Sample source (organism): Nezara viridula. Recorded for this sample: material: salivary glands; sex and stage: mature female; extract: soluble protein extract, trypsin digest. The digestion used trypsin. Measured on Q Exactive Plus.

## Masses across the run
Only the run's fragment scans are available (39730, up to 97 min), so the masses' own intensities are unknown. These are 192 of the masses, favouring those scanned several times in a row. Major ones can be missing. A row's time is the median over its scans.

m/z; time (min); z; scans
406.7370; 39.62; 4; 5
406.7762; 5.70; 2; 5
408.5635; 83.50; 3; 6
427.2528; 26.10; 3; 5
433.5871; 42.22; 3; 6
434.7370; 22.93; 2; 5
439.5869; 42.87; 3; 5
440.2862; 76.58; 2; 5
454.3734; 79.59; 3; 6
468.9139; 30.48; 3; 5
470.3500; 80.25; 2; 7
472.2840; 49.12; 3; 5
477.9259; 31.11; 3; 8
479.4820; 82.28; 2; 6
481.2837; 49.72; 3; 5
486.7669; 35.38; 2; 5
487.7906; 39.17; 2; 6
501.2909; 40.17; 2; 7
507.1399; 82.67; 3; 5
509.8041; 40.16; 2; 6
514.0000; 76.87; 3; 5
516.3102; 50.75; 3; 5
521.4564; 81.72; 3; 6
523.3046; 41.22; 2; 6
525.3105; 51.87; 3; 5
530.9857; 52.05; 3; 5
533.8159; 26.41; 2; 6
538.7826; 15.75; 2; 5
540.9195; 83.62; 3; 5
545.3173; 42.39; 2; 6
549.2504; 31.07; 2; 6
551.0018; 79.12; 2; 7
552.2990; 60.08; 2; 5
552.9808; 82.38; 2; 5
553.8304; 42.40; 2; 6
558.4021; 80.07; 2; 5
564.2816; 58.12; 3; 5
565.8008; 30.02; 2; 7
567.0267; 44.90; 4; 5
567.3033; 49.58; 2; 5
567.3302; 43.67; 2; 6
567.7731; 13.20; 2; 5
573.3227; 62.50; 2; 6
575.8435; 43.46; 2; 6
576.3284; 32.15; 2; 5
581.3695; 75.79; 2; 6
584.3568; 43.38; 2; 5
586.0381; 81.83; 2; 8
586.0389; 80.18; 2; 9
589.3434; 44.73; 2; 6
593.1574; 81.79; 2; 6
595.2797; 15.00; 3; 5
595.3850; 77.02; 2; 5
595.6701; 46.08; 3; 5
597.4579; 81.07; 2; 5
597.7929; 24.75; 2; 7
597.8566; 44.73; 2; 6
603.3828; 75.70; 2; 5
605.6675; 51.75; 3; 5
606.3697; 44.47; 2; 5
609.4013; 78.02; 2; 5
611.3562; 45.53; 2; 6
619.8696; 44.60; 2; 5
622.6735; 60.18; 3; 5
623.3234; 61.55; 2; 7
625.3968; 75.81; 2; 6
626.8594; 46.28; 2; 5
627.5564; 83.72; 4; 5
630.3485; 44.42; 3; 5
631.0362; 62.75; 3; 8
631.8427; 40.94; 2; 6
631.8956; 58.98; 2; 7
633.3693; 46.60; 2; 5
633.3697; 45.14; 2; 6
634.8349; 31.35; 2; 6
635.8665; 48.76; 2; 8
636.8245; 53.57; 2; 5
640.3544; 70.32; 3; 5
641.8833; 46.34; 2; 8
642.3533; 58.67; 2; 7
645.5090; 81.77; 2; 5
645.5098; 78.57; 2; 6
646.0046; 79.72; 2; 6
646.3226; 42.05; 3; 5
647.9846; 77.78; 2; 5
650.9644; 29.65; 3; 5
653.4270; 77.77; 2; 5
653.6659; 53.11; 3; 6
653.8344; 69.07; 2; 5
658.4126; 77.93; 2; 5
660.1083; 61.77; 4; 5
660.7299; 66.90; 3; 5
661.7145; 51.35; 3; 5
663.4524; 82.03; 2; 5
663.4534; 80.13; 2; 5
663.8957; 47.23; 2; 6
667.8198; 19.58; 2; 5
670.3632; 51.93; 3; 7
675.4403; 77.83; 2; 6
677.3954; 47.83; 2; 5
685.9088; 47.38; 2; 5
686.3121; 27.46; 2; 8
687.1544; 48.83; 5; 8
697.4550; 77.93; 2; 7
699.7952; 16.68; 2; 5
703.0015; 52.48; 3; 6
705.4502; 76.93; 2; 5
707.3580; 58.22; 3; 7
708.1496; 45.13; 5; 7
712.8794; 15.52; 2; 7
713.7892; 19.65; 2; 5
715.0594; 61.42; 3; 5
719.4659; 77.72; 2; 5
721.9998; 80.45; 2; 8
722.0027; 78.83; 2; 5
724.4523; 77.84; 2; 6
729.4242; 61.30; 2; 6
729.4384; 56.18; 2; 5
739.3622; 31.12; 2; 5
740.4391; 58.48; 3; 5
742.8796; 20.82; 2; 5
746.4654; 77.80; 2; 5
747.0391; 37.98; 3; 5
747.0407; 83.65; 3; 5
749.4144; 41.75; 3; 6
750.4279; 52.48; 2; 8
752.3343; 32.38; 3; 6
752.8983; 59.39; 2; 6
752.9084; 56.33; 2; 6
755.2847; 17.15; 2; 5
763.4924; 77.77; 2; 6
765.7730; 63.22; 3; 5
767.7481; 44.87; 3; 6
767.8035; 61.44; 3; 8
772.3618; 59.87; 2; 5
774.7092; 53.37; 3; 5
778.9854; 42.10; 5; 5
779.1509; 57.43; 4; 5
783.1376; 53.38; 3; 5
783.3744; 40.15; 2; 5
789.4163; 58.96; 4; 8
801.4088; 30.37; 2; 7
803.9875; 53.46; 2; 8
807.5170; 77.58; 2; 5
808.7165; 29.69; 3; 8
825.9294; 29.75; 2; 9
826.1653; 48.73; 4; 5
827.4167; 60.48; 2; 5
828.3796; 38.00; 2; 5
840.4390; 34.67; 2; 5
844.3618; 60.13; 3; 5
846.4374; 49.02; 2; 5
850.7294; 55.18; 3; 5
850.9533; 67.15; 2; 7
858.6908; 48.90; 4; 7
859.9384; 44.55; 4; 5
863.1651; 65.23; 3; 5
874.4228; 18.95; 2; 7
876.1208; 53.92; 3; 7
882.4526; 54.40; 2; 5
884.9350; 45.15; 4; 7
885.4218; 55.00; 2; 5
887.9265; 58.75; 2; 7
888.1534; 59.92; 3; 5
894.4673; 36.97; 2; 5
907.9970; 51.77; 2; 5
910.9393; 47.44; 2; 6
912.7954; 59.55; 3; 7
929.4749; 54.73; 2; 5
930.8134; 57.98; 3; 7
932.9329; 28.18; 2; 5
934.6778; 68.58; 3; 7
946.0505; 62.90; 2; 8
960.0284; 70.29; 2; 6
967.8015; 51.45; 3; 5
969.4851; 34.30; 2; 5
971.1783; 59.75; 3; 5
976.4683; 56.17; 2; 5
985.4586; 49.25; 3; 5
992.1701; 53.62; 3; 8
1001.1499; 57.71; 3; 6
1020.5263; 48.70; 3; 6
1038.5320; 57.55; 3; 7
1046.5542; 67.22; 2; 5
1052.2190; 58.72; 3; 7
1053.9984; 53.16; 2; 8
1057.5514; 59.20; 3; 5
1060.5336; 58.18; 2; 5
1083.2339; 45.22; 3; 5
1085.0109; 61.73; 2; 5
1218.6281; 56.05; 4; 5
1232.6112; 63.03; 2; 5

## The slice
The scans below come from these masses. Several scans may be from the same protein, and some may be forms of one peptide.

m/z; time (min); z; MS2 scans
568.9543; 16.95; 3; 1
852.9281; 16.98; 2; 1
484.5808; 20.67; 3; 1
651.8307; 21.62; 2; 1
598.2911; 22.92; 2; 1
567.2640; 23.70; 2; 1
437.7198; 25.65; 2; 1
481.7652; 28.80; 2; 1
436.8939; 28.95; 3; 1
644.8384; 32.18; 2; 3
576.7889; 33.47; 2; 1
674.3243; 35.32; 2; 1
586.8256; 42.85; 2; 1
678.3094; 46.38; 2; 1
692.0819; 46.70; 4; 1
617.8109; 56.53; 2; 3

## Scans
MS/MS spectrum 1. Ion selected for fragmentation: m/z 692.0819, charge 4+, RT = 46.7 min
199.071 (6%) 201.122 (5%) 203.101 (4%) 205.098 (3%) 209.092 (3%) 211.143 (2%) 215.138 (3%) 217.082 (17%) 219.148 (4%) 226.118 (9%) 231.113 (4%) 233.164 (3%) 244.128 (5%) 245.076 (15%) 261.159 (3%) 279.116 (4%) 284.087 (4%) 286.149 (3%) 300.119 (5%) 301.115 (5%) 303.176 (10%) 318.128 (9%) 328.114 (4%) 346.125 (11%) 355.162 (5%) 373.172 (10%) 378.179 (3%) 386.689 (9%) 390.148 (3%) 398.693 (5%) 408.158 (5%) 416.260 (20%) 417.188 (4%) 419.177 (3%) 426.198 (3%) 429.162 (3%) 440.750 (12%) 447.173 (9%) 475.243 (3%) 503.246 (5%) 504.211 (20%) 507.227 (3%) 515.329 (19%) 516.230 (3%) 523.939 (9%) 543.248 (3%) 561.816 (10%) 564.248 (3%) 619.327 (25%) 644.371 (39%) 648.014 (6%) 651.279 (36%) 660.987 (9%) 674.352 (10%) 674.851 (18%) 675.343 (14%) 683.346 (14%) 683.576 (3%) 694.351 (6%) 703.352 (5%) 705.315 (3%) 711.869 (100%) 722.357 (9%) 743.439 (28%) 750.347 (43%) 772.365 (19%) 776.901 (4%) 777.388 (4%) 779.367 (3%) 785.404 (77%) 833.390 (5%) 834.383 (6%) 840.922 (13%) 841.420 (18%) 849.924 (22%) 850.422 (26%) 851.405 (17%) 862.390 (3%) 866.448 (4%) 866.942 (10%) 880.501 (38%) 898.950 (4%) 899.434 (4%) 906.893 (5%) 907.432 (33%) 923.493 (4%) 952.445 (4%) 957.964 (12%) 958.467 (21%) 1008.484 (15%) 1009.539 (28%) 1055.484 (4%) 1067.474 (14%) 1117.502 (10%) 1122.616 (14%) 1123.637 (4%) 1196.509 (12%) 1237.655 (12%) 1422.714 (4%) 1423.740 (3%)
Match: DKEMFVTTDEFGQDLEHVEVLQR (confidence 99%)
Protein: Spectrin alpha chain (NEZAVI_LOCUS11186, A0A9P0HHY6)
What each peak is: {"199.071": "internal TD-H2O", "201.122": "internal VT", "203.101": "internal TT", "205.098": "internal FG", "217.082": "internal TD", "226.118": "b2-H2O", "244.128": "b2", "245.076": "internal DE", "279.116": "internal MF", "286.149": "y2-NH3", "300.119": "internal TTD-H2O", "301.115": "internal GQD", "303.176": "y2", "318.128": "internal TTD", "328.114": "internal TDE-H2O", "346.125": "internal TDE", "355.162": "b3-H2O", "373.172": "b3", "390.148": "internal EMF-H2O", "408.158": "internal EMF", "416.260": "y3", "426.198": "b7(2+)", "440.750": "y7(2+)", "447.173": "internal TTDE", "504.211": "b4", "507.227": "internal EMFV", "515.329": "y4", "523.939": "y13(3+)", "561.816": "y9(2+)", "619.327": "y10(2+)", "644.371": "y5", "651.279": "b5", "674.352": "y11-H2O(2+)", "674.851": "y11-NH3(2+)", "703.352": "y12-NH3(2+)", "711.869": "y12(2+)", "722.357": "a6", "743.439": "y6", "750.347": "b6", "776.901": "y13-NH3(2+)", "785.404": "y13(2+)", "833.390": "b7-H2O", "840.922": "y14-H2O(2+)", "841.420": "y14-NH3(2+)", "849.924": "y14(2+)", "850.422": "y14(2+) isotope", "851.405": "b7", "880.501": "y7", "907.432": "y15(2+)", "952.445": "b8", "957.964": "y16(2+)", "958.467": "y16(2+) isotope", "1008.484": "y17(2+)", "1009.539": "y8", "1067.474": "b9", "1122.616": "y9", "1196.509": "b10", "1237.655": "y10", "1422.714": "y12"}

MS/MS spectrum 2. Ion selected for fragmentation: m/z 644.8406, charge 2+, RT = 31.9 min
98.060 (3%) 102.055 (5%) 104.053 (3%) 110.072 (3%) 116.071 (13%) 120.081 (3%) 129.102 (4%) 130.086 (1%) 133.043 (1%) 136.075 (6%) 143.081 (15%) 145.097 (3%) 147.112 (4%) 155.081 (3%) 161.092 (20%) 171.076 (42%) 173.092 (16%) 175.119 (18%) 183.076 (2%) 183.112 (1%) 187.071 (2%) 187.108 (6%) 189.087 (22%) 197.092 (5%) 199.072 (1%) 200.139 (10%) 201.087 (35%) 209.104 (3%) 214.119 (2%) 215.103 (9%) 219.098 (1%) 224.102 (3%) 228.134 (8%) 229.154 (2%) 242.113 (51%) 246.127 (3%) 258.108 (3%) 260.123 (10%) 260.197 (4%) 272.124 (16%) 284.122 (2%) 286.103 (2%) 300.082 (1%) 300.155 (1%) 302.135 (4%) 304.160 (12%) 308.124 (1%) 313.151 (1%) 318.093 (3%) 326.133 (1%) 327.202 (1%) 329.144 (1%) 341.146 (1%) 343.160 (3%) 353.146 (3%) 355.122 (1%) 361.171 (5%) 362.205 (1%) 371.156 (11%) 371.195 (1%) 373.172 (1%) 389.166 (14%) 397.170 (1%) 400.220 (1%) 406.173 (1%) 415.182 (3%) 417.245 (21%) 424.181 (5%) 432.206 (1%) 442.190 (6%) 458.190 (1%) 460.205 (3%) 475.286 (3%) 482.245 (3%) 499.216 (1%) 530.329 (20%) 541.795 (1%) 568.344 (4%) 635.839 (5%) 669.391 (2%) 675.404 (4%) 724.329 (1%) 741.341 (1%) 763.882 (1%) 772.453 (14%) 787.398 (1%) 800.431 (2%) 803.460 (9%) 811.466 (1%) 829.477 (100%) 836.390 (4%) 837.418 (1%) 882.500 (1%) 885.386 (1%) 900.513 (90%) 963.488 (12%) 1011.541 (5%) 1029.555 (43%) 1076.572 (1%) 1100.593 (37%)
Match: STAEAGELLLER (confidence 99%)
Protein: Spectrin alpha chain (NEZAVI_LOCUS11186, A0A9P0HHY6)
What each peak is: {"102.055": "imm E", "145.097": "internal TA-CO", "155.081": "internal TA-H2O", "161.092": "a2", "171.076": "b2-H2O", "173.092": "internal TA", "175.119": "y1", "183.076": "internal AE-H2O", "187.071": "internal GE", "189.087": "b2", "201.087": "internal AE", "242.113": "b3-H2O", "258.108": "internal EAG", "260.123": "b3", "272.124": "internal AEA", "284.122": "internal TAE-H2O", "300.155": "internal GEL", "302.135": "internal TAE", "304.160": "y2", "329.144": "internal AEAG", "361.171": "a4", "371.156": "b4-H2O", "373.172": "internal TAEA", "389.166": "b4", "400.220": "y3-NH3", "417.245": "y3", "432.206": "a5", "442.190": "b5-H2O", "460.205": "b5", "499.216": "b6-H2O", "530.329": "y4", "541.795": "y10-H2O(2+)", "635.839": "parent-H2O(2+)", "741.341": "b8-H2O", "772.453": "y6", "811.466": "y7-H2O", "829.477": "y7", "882.500": "y8-H2O", "900.513": "y8", "1011.541": "y9-H2O", "1029.555": "y9", "1100.593": "y10"}
Probable co-eluting peptide: DVLC[Carbamidomethyl]GASIINTK [z=2] - y1 147.112, b2 215.103, y3 362.205, y4 475.286, y6 675.404, y8 803.460, y9 963.488, y10 1076.572

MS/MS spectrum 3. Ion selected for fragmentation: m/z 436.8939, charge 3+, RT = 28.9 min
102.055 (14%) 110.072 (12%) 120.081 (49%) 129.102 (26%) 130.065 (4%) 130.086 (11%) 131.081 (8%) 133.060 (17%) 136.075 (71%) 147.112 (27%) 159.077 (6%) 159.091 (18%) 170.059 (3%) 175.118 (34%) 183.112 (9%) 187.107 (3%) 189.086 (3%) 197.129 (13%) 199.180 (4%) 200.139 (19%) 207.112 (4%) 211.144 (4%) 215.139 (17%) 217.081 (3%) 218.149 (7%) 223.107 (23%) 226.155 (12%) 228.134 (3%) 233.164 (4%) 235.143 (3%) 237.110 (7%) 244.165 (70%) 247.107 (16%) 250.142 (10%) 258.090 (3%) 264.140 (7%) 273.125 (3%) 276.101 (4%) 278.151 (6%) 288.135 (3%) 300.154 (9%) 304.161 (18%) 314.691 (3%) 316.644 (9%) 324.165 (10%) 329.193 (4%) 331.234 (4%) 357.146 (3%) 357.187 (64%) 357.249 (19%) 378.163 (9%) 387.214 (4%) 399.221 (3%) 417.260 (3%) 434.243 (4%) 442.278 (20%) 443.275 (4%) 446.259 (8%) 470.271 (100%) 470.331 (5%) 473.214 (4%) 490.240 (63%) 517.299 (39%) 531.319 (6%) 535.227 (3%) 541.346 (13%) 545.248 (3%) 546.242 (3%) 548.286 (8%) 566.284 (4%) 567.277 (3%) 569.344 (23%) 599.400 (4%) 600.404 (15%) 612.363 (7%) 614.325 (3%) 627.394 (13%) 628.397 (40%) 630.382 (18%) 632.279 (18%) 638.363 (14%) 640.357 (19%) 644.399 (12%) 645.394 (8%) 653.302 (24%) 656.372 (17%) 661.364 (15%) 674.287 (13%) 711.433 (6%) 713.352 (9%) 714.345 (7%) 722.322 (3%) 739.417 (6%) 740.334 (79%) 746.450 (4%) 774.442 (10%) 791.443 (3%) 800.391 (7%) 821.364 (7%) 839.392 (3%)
Match: RAEIVSYWER (confidence 99%)
Protein: Spectrin alpha chain (NEZAVI_LOCUS11186, A0A9P0HHY6)
What each peak is: {"102.055": "imm E", "136.075": "imm Y", "159.091": "imm W", "175.118": "y1", "237.110": "y3-NH3(2+)", "304.161": "y2", "329.193": "a3", "357.187": "b3", "442.278": "a4", "470.271": "b4", "473.214": "y3-NH3", "490.240": "y3", "541.346": "a5", "569.344": "b5", "638.363": "b6-H2O", "653.302": "y4", "656.372": "b6", "722.322": "y5-H2O", "740.334": "y5"}
Probable co-eluting peptide: ELIADLAK [z=2] - y1 147.112, y2 218.149, y3 331.234, y4 446.259, y5 517.299, y6 630.382

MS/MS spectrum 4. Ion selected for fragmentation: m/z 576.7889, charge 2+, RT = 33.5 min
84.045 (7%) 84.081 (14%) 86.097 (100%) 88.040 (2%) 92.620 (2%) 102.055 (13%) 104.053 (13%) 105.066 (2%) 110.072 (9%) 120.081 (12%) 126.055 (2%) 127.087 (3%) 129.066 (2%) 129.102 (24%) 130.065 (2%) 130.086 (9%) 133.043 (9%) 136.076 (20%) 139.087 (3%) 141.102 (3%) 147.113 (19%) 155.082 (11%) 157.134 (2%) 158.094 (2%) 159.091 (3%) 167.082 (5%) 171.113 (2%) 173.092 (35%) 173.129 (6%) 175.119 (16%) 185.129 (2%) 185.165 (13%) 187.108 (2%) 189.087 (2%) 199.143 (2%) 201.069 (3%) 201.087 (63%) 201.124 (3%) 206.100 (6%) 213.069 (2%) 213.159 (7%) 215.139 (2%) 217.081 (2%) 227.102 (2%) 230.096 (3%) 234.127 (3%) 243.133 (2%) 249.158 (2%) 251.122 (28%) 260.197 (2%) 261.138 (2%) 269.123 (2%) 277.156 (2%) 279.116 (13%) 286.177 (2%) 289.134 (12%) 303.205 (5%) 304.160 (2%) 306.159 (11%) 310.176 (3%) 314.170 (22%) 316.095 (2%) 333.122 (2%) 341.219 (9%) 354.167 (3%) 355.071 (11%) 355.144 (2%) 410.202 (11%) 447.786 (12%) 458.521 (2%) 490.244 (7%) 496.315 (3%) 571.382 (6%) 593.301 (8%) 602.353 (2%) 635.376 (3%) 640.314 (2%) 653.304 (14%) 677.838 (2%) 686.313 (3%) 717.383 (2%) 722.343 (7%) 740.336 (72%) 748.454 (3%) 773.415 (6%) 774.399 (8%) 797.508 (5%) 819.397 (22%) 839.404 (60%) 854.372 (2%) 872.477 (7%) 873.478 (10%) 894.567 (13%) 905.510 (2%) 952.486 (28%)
Compared with scan 3, the neutral mass is about 156.10 Da lighter. Recurring here: scan 3's y1, y2, y3, y4 and y5. Shifted by that mass: that scan's b3 to 201.087 (b2 here), b4 to 314.170 (b3 here).
Match: AEIVSYWER (confidence 99%)
Protein: Spectrin alpha chain (NEZAVI_LOCUS11186, A0A9P0HHY6)
What each peak is: {"84.045": "imm E-H2O", "86.097": "imm L/I", "102.055": "imm E", "136.076": "imm Y", "158.094": "y1-NH3", "159.091": "imm W", "173.092": "a2", "175.119": "y1", "185.165": "internal IV-CO", "187.108": "internal VS", "201.087": "b2", "213.159": "internal IV", "215.139": "internal EI-CO", "243.133": "internal EI", "286.177": "a3", "304.160": "y2", "314.170": "b3", "490.244": "y3", "653.304": "y4", "740.336": "y5", "839.404": "y6", "952.486": "y7"}
Probable co-eluting peptide: MFVGNLADGVK [z=2] - y1 147.113, b2 279.116, y3 303.205, y6 602.353, y8 773.415, y9 872.477

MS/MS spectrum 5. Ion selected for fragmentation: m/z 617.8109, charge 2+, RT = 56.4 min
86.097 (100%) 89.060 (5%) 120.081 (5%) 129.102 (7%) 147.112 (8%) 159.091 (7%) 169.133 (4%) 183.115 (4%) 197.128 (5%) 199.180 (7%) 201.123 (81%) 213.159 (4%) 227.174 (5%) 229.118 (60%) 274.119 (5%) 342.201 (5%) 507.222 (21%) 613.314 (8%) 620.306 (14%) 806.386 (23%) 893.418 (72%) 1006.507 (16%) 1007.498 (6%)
Match: DLISWINDMK (confidence 99%)
Protein: Spectrin alpha chain (NEZAVI_LOCUS11186, A0A9P0HHY6)
What each peak is: {"86.097": "imm L/I", "129.102": "y1-H2O", "147.112": "y1", "159.091": "imm W", "199.180": "internal LI-CO", "201.123": "a2", "227.174": "internal LI", "229.118": "b2", "274.119": "internal SW", "342.201": "b3", "507.222": "y4", "620.306": "y5", "806.386": "y6", "893.418": "y7", "1006.507": "y8"}

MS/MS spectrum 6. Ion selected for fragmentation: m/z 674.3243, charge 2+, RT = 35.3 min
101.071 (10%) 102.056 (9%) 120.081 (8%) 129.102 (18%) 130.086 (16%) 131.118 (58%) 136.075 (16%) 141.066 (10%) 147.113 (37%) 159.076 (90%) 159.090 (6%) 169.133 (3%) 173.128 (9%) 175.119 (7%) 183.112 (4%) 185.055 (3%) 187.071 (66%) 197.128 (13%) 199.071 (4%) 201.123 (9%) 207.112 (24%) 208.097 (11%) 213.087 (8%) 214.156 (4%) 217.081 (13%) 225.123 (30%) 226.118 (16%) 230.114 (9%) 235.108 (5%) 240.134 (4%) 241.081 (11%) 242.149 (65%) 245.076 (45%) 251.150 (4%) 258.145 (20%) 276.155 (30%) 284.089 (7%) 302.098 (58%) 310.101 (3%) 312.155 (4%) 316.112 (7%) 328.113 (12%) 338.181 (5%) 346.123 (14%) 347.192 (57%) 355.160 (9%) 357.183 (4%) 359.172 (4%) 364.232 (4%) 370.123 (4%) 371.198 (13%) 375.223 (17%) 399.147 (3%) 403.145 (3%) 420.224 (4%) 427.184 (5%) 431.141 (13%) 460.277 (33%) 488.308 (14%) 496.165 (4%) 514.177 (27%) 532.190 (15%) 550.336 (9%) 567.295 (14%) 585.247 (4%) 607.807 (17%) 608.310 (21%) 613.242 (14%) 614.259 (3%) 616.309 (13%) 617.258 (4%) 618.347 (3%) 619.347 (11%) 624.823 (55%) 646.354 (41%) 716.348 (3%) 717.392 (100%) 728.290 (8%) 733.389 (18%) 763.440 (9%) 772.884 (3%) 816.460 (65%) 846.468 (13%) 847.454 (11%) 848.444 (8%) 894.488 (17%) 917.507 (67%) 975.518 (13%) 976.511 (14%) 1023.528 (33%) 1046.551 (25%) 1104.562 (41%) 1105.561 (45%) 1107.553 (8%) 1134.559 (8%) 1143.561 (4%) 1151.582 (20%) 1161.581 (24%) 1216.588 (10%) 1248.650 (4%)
Match: DADETVAWIAEK (confidence 99%)
Protein: Spectrin alpha chain (NEZAVI_LOCUS11186, A0A9P0HHY6)
What each peak is: {"102.056": "imm E", "129.102": "y1-H2O", "130.086": "y1-NH3", "147.113": "y1", "159.076": "a2", "159.090": "imm W", "173.128": "internal TV-CO", "183.112": "internal TV-H2O", "187.071": "b2", "201.123": "internal TV", "217.081": "internal DE-CO", "245.076": "internal DE", "258.145": "y2-H2O", "276.155": "y2", "284.089": "b3-H2O", "302.098": "b3", "316.112": "internal ADE", "328.113": "internal DET-H2O", "346.123": "internal DET", "347.192": "y3", "403.145": "a4", "431.141": "b4", "460.277": "y4", "514.177": "b5-H2O", "532.190": "b5", "607.807": "y11-H2O(2+)", "608.310": "y11-H2O(2+) isotope", "613.242": "b6-H2O", "646.354": "y5", "717.392": "y6", "816.460": "y7", "917.507": "y8", "1046.551": "y9", "1143.561": "y10-H2O", "1161.581": "y10"}

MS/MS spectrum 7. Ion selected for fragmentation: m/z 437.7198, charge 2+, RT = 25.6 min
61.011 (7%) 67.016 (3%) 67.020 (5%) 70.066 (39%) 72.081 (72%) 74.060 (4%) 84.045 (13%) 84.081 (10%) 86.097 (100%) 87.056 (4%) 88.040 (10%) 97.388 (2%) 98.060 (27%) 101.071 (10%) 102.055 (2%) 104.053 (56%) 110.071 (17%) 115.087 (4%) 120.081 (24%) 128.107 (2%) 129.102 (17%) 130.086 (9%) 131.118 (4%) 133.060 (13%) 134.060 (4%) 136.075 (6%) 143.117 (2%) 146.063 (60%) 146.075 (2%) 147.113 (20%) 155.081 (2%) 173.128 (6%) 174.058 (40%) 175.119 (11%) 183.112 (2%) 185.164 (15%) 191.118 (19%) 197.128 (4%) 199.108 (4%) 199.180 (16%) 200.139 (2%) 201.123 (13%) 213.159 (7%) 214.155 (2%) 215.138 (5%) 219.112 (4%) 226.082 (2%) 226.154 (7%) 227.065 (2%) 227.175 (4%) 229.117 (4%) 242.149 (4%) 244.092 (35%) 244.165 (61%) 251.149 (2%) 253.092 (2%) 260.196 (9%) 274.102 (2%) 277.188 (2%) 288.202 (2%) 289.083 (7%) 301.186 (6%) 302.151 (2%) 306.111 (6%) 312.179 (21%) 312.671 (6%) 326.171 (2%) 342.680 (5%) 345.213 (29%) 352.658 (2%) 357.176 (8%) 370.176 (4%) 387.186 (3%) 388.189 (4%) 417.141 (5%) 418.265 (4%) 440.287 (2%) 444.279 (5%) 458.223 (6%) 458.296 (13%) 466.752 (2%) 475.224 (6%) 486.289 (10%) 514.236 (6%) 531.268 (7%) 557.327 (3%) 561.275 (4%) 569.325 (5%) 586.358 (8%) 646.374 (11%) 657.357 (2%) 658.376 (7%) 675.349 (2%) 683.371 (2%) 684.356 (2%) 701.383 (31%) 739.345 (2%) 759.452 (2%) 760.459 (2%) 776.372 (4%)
Match: [Acetyl]-MDQITPK (confidence 99%)
Protein: Spectrin alpha chain (NEZAVI_LOCUS11186, A0A9P0HHY6)
What each peak is: {"70.066": "imm P", "74.060": "imm T", "84.045": "imm Q-NH3", "84.081": "imm K-NH3", "86.097": "imm L/I", "88.040": "imm D", "101.071": "imm Q", "104.053": "imm M", "129.102": "y1-H2O", "130.086": "y1-NH3", "146.063": "a1", "147.113": "y1", "174.058": "b1", "197.128": "internal IT-H2O", "199.108": "internal TP", "214.155": "internal QI-CO", "215.138": "internal IT", "226.154": "y2-H2O", "242.149": "internal QI", "244.092": "internal DQ", "244.165": "y2", "289.083": "b2", "342.680": "y6-NH3(2+)", "345.213": "y3", "357.176": "internal DQI", "417.141": "b3", "440.287": "y4-H2O", "458.223": "internal DQIT", "458.296": "y4", "569.325": "y5-NH3", "586.358": "y5", "683.371": "y6-H2O", "684.356": "y6-NH3", "701.383": "y6"}

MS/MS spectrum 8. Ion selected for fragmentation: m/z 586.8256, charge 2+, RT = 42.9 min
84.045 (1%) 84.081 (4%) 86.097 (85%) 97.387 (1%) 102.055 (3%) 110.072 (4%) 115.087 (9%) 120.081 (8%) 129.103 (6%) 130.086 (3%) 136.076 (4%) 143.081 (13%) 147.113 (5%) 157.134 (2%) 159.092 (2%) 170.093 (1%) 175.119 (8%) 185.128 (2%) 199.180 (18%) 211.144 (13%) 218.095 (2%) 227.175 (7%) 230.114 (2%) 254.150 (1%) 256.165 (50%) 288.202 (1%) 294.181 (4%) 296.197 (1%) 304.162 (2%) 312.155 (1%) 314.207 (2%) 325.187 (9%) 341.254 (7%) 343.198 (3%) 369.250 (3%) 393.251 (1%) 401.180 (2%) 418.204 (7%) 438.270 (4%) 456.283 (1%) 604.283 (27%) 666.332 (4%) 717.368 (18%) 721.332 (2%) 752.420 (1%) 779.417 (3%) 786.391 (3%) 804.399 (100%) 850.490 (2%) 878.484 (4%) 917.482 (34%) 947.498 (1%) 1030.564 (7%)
Match: AALISLWNER (confidence 99%)
Protein: Spectrin alpha chain (NEZAVI_LOCUS11186, A0A9P0HHY6)
What each peak is: {"84.045": "imm E-H2O", "86.097": "imm L/I", "102.055": "imm E", "115.087": "a2", "143.081": "b2", "157.134": "internal AL-CO", "159.092": "imm W", "175.119": "y1", "185.128": "internal AL", "199.180": "internal LI-CO", "227.175": "internal LI", "256.165": "b3", "296.197": "internal LIS-H2O", "304.162": "y2", "314.207": "internal LIS", "341.254": "a4", "369.250": "b4", "401.180": "y3-NH3", "418.204": "y3", "438.270": "b5-H2O", "456.283": "b5", "604.283": "y4", "717.368": "y5", "786.391": "y6-H2O", "804.399": "y6", "917.482": "y7", "1030.564": "y8"}

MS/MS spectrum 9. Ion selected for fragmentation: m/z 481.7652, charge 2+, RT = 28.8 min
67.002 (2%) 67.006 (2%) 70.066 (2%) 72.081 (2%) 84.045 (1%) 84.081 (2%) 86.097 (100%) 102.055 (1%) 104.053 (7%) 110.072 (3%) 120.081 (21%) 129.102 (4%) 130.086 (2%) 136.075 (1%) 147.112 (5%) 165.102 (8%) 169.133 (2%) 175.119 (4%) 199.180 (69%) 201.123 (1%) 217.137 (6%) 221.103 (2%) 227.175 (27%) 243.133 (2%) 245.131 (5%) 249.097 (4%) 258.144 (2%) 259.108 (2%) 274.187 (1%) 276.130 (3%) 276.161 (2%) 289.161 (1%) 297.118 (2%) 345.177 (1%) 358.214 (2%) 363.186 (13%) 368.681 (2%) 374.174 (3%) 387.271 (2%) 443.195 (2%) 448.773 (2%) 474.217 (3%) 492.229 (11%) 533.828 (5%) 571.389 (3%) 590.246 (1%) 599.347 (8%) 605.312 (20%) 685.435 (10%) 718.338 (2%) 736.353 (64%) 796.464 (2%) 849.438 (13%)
Match: LLMLESEK (confidence 99%)
Protein: Spectrin alpha chain (NEZAVI_LOCUS11186, A0A9P0HHY6)
What each peak is: {"84.045": "imm E-H2O", "84.081": "imm K-NH3", "86.097": "imm L/I", "102.055": "imm E", "104.053": "imm M", "129.102": "y1-H2O", "130.086": "y1-NH3", "147.112": "y1", "199.180": "a2", "217.137": "internal LM-CO", "227.175": "b2", "243.133": "internal LE", "245.131": "internal LM", "258.144": "y2-H2O", "345.177": "y3-H2O", "358.214": "b3", "363.186": "y3", "368.681": "y6(2+)", "374.174": "internal MLE", "474.217": "y4-H2O", "492.229": "y4", "605.312": "y5", "718.338": "y6-H2O", "736.353": "y6", "849.438": "y7"}

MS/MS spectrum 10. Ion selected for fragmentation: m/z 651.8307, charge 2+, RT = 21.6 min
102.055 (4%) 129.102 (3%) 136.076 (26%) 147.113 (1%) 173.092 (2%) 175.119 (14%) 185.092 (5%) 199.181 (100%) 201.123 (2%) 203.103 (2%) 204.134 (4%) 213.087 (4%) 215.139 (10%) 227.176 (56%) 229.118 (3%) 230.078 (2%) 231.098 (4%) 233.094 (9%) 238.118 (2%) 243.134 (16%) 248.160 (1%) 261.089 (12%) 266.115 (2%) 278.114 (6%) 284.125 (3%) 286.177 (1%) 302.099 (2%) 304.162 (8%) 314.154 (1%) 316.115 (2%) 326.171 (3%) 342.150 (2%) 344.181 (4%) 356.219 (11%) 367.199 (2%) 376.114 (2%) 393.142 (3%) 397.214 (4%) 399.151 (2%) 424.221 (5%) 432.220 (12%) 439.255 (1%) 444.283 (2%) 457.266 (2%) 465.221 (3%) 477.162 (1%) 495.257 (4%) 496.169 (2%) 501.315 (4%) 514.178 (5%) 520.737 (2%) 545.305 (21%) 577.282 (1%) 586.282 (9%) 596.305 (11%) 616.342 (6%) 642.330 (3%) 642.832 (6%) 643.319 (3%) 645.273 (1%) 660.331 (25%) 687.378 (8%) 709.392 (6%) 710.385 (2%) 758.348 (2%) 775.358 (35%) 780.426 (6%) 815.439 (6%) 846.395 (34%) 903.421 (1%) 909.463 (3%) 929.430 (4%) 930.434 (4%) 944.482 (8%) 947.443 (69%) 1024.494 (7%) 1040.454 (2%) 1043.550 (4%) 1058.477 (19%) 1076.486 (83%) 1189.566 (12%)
Match: ILETADDIQER (confidence 99%)
Protein: Spectrin alpha chain (NEZAVI_LOCUS11186, A0A9P0HHY6)
What each peak is: {"102.055": "imm E", "173.092": "internal TA", "175.119": "y1", "199.181": "a2", "201.123": "internal DI-CO", "203.103": "internal ET-CO", "213.087": "internal ET-H2O", "215.139": "internal LE-CO", "227.176": "b2", "229.118": "internal DI", "231.098": "internal ET", "243.134": "internal LE", "302.099": "internal ADD", "304.162": "y2", "326.171": "internal LET-H2O", "344.181": "internal LET", "356.219": "b3", "432.220": "y3", "439.255": "b4-H2O", "457.266": "b4", "465.221": "y8-H2O(2+)", "545.305": "y4", "586.282": "y10-H2O(2+)", "660.331": "y5", "775.358": "y6", "846.395": "y7", "929.430": "y8-H2O", "930.434": "y8-H2O isotope", "947.443": "y8", "1058.477": "y9-H2O", "1076.486": "y9", "1189.566": "y10"}

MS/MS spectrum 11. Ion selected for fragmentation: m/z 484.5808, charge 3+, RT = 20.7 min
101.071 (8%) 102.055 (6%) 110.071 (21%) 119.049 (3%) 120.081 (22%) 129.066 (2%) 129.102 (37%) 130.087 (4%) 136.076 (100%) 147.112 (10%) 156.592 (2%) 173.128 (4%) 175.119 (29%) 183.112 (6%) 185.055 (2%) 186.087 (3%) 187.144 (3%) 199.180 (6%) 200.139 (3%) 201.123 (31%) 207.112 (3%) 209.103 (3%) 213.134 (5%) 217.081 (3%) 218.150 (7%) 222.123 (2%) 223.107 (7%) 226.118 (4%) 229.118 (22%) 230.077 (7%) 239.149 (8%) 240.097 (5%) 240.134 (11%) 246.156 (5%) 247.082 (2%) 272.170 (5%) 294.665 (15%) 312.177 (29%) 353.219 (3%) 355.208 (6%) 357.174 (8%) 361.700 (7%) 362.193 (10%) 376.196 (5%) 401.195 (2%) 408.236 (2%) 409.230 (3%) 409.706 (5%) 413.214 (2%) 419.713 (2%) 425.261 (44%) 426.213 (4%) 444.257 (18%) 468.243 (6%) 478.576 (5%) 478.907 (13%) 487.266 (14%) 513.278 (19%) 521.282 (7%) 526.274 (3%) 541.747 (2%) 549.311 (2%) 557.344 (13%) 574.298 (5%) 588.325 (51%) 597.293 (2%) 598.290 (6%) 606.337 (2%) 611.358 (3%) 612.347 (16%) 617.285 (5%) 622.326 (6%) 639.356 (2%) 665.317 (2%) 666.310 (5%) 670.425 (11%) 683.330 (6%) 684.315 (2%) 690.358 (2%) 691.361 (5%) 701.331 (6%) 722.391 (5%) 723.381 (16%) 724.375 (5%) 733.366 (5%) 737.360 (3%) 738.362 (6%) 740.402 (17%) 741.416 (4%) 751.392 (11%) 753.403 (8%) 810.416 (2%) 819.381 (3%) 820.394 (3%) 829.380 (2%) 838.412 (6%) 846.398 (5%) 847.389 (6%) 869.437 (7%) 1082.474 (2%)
Match: QKLDESYYLHR (confidence 99%)
Protein: Spectrin alpha chain (NEZAVI_LOCUS11186, A0A9P0HHY6)
What each peak is: {"101.071": "a1", "102.055": "imm E", "110.071": "imm H", "120.081": "b2-H2O(2+)", "136.076": "imm Y", "156.592": "y2(2+)", "175.119": "y1", "201.123": "internal LD-CO", "213.134": "y3(2+)", "217.081": "internal ES", "229.118": "internal LD", "239.149": "b2-H2O", "240.134": "b2-NH3", "294.665": "y4(2+)", "312.177": "y2", "353.219": "b3-NH3", "376.196": "y5(2+)", "408.236": "y3-NH3", "419.713": "y6(2+)", "425.261": "y3", "468.243": "b4-NH3", "478.576": "parent-H2O(3+)", "478.907": "parent-NH3(3+)", "541.747": "y8(2+)", "588.325": "y4", "598.290": "y9(2+)", "683.330": "b6-H2O", "684.315": "b6-NH3", "751.392": "y5", "838.412": "y6", "846.398": "b7-H2O", "847.389": "b7-NH3"}

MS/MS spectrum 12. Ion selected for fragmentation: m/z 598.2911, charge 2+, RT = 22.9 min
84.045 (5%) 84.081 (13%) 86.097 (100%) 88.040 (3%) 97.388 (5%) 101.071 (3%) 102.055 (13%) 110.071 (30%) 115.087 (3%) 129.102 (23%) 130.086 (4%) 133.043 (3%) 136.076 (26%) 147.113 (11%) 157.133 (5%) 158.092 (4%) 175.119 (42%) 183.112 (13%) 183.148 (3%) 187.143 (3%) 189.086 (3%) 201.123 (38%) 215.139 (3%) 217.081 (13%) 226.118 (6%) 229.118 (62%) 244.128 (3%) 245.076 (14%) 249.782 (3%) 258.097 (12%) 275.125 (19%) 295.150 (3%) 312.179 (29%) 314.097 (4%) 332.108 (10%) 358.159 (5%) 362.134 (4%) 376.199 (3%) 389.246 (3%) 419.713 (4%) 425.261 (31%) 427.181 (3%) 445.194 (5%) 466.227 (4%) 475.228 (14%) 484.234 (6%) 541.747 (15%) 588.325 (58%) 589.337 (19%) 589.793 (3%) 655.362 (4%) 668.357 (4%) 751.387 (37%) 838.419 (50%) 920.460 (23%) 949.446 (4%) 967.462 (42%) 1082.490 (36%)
Relative to scan 11, the neutral mass is about 256.15 Da lighter. Recurring here: that scan's y2, y3, y4, y5, y5(2+), y6, y6(2+) and y8(2+).
Match: LDESYYLHR (confidence 99%)
Protein: Spectrin alpha chain (NEZAVI_LOCUS11186, A0A9P0HHY6)
What each peak is: {"84.045": "imm E-H2O", "86.097": "imm L/I", "88.040": "imm D", "102.055": "imm E", "110.071": "imm H", "136.076": "imm Y", "158.092": "y1-NH3", "175.119": "y1", "189.086": "internal ES-CO", "201.123": "a2", "217.081": "internal ES", "229.118": "b2", "245.076": "internal DE", "295.150": "y2-NH3", "312.179": "y2", "314.097": "internal DES-H2O", "332.108": "internal DES", "358.159": "b3", "376.199": "y5(2+)", "419.713": "y6(2+)", "425.261": "y3", "427.181": "b4-H2O", "445.194": "b4", "475.228": "y7-H2O(2+)", "484.234": "y7(2+)", "541.747": "y8(2+)", "588.325": "y4", "751.387": "y5", "838.419": "y6", "949.446": "y7-H2O", "967.462": "y7", "1082.490": "y8"}

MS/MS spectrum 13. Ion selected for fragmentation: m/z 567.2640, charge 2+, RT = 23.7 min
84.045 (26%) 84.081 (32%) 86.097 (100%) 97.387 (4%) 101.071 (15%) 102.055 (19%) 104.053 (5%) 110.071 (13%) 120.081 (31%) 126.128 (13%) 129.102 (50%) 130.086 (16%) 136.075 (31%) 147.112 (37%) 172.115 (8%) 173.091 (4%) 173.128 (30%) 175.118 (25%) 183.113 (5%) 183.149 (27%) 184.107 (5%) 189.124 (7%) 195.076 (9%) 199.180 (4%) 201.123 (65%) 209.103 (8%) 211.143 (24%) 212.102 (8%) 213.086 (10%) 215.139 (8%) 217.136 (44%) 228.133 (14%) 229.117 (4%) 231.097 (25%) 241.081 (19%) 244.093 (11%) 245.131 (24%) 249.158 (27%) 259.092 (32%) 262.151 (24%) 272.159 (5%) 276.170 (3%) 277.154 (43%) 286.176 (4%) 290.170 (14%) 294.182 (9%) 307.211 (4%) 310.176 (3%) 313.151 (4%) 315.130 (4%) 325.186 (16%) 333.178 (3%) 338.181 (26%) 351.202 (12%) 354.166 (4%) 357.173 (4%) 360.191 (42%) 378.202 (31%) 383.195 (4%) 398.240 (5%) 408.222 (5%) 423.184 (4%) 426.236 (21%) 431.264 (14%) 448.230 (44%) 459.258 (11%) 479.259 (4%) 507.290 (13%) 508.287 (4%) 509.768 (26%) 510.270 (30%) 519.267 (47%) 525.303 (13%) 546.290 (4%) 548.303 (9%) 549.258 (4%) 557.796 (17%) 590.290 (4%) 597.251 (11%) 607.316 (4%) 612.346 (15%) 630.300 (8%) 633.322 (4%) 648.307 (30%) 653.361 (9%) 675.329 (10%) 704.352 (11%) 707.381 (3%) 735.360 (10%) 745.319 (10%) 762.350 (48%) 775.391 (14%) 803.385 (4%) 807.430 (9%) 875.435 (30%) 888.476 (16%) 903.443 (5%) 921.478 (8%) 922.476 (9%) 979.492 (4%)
Match: EELNEAWSR (confidence 99%)
Protein: Spectrin alpha chain (NEZAVI_LOCUS11186, A0A9P0HHY6)
What each peak is: {"84.045": "imm E-H2O", "86.097": "imm L/I", "102.055": "a1", "175.118": "y1", "231.097": "a2", "241.081": "b2-H2O", "259.092": "b2", "262.151": "y2", "315.130": "internal NEA", "354.166": "b3-H2O", "357.173": "internal ELN", "448.230": "y3", "519.267": "y4", "597.251": "b5-H2O", "630.300": "y5-H2O", "648.307": "y5", "745.319": "y6-NH3", "762.350": "y6", "875.435": "y7"}

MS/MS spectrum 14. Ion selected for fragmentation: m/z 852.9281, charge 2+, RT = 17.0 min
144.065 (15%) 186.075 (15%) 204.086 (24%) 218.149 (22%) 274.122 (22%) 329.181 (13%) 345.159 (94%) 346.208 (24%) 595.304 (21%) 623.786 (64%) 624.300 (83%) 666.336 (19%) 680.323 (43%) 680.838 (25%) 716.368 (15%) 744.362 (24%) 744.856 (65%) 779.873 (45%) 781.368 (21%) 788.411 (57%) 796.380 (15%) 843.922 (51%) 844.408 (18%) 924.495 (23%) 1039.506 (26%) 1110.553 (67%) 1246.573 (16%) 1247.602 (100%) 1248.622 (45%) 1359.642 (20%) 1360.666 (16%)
Match: LC[Carbamidomethyl]AIHADHAEQIQAK (confidence 99%)
Protein: Spectrin alpha chain (NEZAVI_LOCUS11186, A0A9P0HHY6)
What each peak is: {"218.149": "y2", "274.122": "b2", "329.181": "y3-NH3", "345.159": "b3", "346.208": "y3", "595.304": "b5", "623.786": "b11(2+)", "624.300": "y11(2+)", "666.336": "b6", "680.323": "b12(2+)", "716.368": "y13(2+)", "744.362": "b13(2+)", "779.873": "b14(2+)", "781.368": "b7", "796.380": "y14(2+)", "843.922": "parent-H2O(2+)", "844.408": "parent-NH3(2+)", "924.495": "y8", "1039.506": "y9", "1110.553": "y10", "1246.573": "b11", "1247.602": "y11", "1359.642": "b12"}

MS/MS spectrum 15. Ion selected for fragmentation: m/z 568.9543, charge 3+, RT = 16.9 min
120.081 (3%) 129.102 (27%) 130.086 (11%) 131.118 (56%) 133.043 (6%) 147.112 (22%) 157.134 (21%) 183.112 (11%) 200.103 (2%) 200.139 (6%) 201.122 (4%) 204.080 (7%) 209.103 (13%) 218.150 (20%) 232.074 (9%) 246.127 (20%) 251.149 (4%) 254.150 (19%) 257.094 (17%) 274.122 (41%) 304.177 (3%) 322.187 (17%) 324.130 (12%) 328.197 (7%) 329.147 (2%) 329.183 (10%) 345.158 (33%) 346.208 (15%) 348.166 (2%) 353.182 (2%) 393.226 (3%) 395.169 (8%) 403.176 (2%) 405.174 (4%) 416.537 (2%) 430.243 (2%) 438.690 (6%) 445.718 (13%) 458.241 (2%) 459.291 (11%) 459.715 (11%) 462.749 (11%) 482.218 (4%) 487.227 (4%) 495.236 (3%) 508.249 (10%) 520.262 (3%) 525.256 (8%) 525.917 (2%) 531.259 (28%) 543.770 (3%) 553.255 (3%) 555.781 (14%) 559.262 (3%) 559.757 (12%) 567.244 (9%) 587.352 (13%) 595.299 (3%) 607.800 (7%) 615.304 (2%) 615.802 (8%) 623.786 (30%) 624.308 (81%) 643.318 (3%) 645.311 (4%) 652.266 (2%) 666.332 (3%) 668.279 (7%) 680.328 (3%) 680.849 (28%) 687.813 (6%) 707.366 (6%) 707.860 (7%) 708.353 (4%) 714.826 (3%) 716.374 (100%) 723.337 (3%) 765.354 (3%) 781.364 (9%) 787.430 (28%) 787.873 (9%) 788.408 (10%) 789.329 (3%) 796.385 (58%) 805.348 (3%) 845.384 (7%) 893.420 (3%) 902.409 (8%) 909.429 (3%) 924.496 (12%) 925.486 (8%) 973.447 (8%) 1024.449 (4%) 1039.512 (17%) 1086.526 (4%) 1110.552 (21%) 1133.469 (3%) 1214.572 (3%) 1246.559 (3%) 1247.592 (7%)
Same neutral mass as scan 14, in a different charge state and at about the same time. Shared peaks include scan 14's y2, y3, y8, y9, y10, y11(2+), y13(2+) and y14(2+).
Match: LC[Carbamidomethyl]AIHADHAEQIQAK (confidence 99%)
Protein: Spectrin alpha chain (NEZAVI_LOCUS11186, A0A9P0HHY6)
What each peak is: {"129.102": "y1-H2O", "130.086": "y1-NH3", "133.043": "imm C(cam)", "147.112": "y1", "200.103": "internal QA", "200.139": "y2-H2O", "201.122": "y2-NH3", "204.080": "internal C[Carbamidomethyl]A-CO", "209.103": "internal HA", "218.150": "y2", "232.074": "internal C[Carbamidomethyl]A", "246.127": "a2", "251.149": "internal IH", "274.122": "b2", "322.187": "internal AIH", "324.130": "internal HAD", "328.197": "y3-H2O", "329.147": "internal AEQ", "329.183": "y3-NH3", "345.158": "b3", "346.208": "y3", "393.226": "internal AIHA", "395.169": "internal ADHA", "458.241": "b4", "459.291": "y4", "459.715": "b8(2+)", "462.749": "y8(2+)", "482.218": "internal C[Carbamidomethyl]AIH", "495.236": "b9(2+)", "520.262": "y9(2+)", "531.259": "y14(3+)", "555.781": "y10(2+)", "559.757": "b10(2+)", "587.352": "y5", "595.299": "b5", "615.304": "y11-H2O(2+)", "615.802": "y11-NH3(2+)", "623.786": "b11(2+)", "624.308": "y11(2+)", "666.332": "b6", "680.328": "b12(2+)", "680.849": "y12(2+)", "707.366": "y13-H2O(2+)", "707.860": "y13-NH3(2+)", "716.374": "y13(2+)", "781.364": "b7", "787.430": "y7", "787.873": "y14-NH3(2+)", "796.385": "y14(2+)", "924.496": "y8", "1039.512": "y9", "1110.552": "y10", "1246.559": "b11"}

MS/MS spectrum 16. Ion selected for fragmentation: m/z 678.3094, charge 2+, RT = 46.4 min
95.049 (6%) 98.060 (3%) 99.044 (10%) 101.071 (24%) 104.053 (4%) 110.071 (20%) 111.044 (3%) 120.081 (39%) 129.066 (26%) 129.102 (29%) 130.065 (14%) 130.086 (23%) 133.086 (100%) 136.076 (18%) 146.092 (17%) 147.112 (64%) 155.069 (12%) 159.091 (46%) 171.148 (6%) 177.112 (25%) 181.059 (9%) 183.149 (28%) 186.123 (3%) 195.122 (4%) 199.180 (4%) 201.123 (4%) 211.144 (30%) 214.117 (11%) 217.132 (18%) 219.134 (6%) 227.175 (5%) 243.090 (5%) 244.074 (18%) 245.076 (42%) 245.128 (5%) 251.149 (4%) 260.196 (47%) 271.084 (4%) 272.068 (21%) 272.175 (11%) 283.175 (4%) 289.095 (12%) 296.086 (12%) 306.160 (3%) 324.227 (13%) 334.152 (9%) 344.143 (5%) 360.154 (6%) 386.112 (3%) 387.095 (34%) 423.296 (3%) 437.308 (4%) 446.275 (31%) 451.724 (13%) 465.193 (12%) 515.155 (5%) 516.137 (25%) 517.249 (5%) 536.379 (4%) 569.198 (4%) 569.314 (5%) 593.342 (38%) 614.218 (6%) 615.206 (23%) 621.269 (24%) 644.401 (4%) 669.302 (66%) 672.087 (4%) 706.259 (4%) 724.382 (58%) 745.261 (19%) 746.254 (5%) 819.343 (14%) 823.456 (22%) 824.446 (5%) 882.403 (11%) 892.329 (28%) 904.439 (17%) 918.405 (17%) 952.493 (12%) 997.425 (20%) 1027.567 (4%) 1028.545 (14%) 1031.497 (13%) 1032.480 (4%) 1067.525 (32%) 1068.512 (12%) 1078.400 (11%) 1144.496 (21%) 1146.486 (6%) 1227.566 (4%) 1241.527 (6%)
Match: QC[Carbamidomethyl]DEVMFWIK (confidence 99%)
Protein: Spectrin alpha chain (NEZAVI_LOCUS11186, A0A9P0HHY6)
What each peak is: {"101.071": "a1", "104.053": "imm M", "120.081": "imm F", "129.102": "y1-H2O", "130.086": "y1-NH3", "147.112": "y1", "159.091": "imm W", "245.076": "internal DE", "260.196": "y2", "271.084": "b2-H2O", "272.068": "b2-NH3", "289.095": "b2", "306.160": "internal FW-CO", "334.152": "internal FW", "344.143": "internal DEV", "386.112": "b3-H2O", "387.095": "b3-NH3", "446.275": "y3", "465.193": "internal MFW", "515.155": "b4-H2O", "516.137": "b4-NH3", "593.342": "y4", "614.218": "b5-H2O", "615.206": "b5-NH3", "669.302": "parent-H2O(2+)", "724.382": "y5", "745.261": "b6-H2O", "746.254": "b6-NH3", "823.456": "y6", "892.329": "b7-H2O", "952.493": "y7", "1067.525": "y8", "1078.400": "b8-H2O"}

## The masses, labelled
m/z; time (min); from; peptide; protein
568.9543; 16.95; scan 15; LC[Carbamidomethyl]AIHADHAEQIQAK; Spectrin alpha chain (A0A9P0HHY6)
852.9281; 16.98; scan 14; LC[Carbamidomethyl]AIHADHAEQIQAK; Spectrin alpha chain (A0A9P0HHY6)
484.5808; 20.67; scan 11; QKLDESYYLHR; Spectrin alpha chain (A0A9P0HHY6)
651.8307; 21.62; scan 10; ILETADDIQER; Spectrin alpha chain (A0A9P0HHY6)
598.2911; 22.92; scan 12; LDESYYLHR; Spectrin alpha chain (A0A9P0HHY6)
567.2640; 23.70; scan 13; EELNEAWSR; Spectrin alpha chain (A0A9P0HHY6)
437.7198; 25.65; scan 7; [Acetyl]-MDQITPK; Spectrin alpha chain (A0A9P0HHY6)
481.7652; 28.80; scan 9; LLMLESEK; Spectrin alpha chain (A0A9P0HHY6)
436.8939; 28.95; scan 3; RAEIVSYWER; Spectrin alpha chain (A0A9P0HHY6)
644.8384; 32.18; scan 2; STAEAGELLLER; Spectrin alpha chain (A0A9P0HHY6)
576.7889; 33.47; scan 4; AEIVSYWER; Spectrin alpha chain (A0A9P0HHY6)
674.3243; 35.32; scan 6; DADETVAWIAEK; Spectrin alpha chain (A0A9P0HHY6)
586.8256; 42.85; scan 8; AALISLWNER; Spectrin alpha chain (A0A9P0HHY6)
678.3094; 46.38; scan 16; QC[Carbamidomethyl]DEVMFWIK; Spectrin alpha chain (A0A9P0HHY6)
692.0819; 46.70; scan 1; DKEMFVTTDEFGQDLEHVEVLQR; Spectrin alpha chain (A0A9P0HHY6)
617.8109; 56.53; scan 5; DLISWINDMK; Spectrin alpha chain (A0A9P0HHY6)

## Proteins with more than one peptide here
- Scans 1, 2, 3, 4, 5, 6, 7, 8, 9, 10, 11, 12, 13, 14, 15 and 16: 15 peptides of Spectrin alpha chain (NEZAVI_LOCUS11186, A0A9P0HHY6). These scans cover residues 1-7, 11-21, 160-192, 234-242, 266-277, 324-348, 358-368, 375-384, 422-433 and 445-462 of its 2422 residues.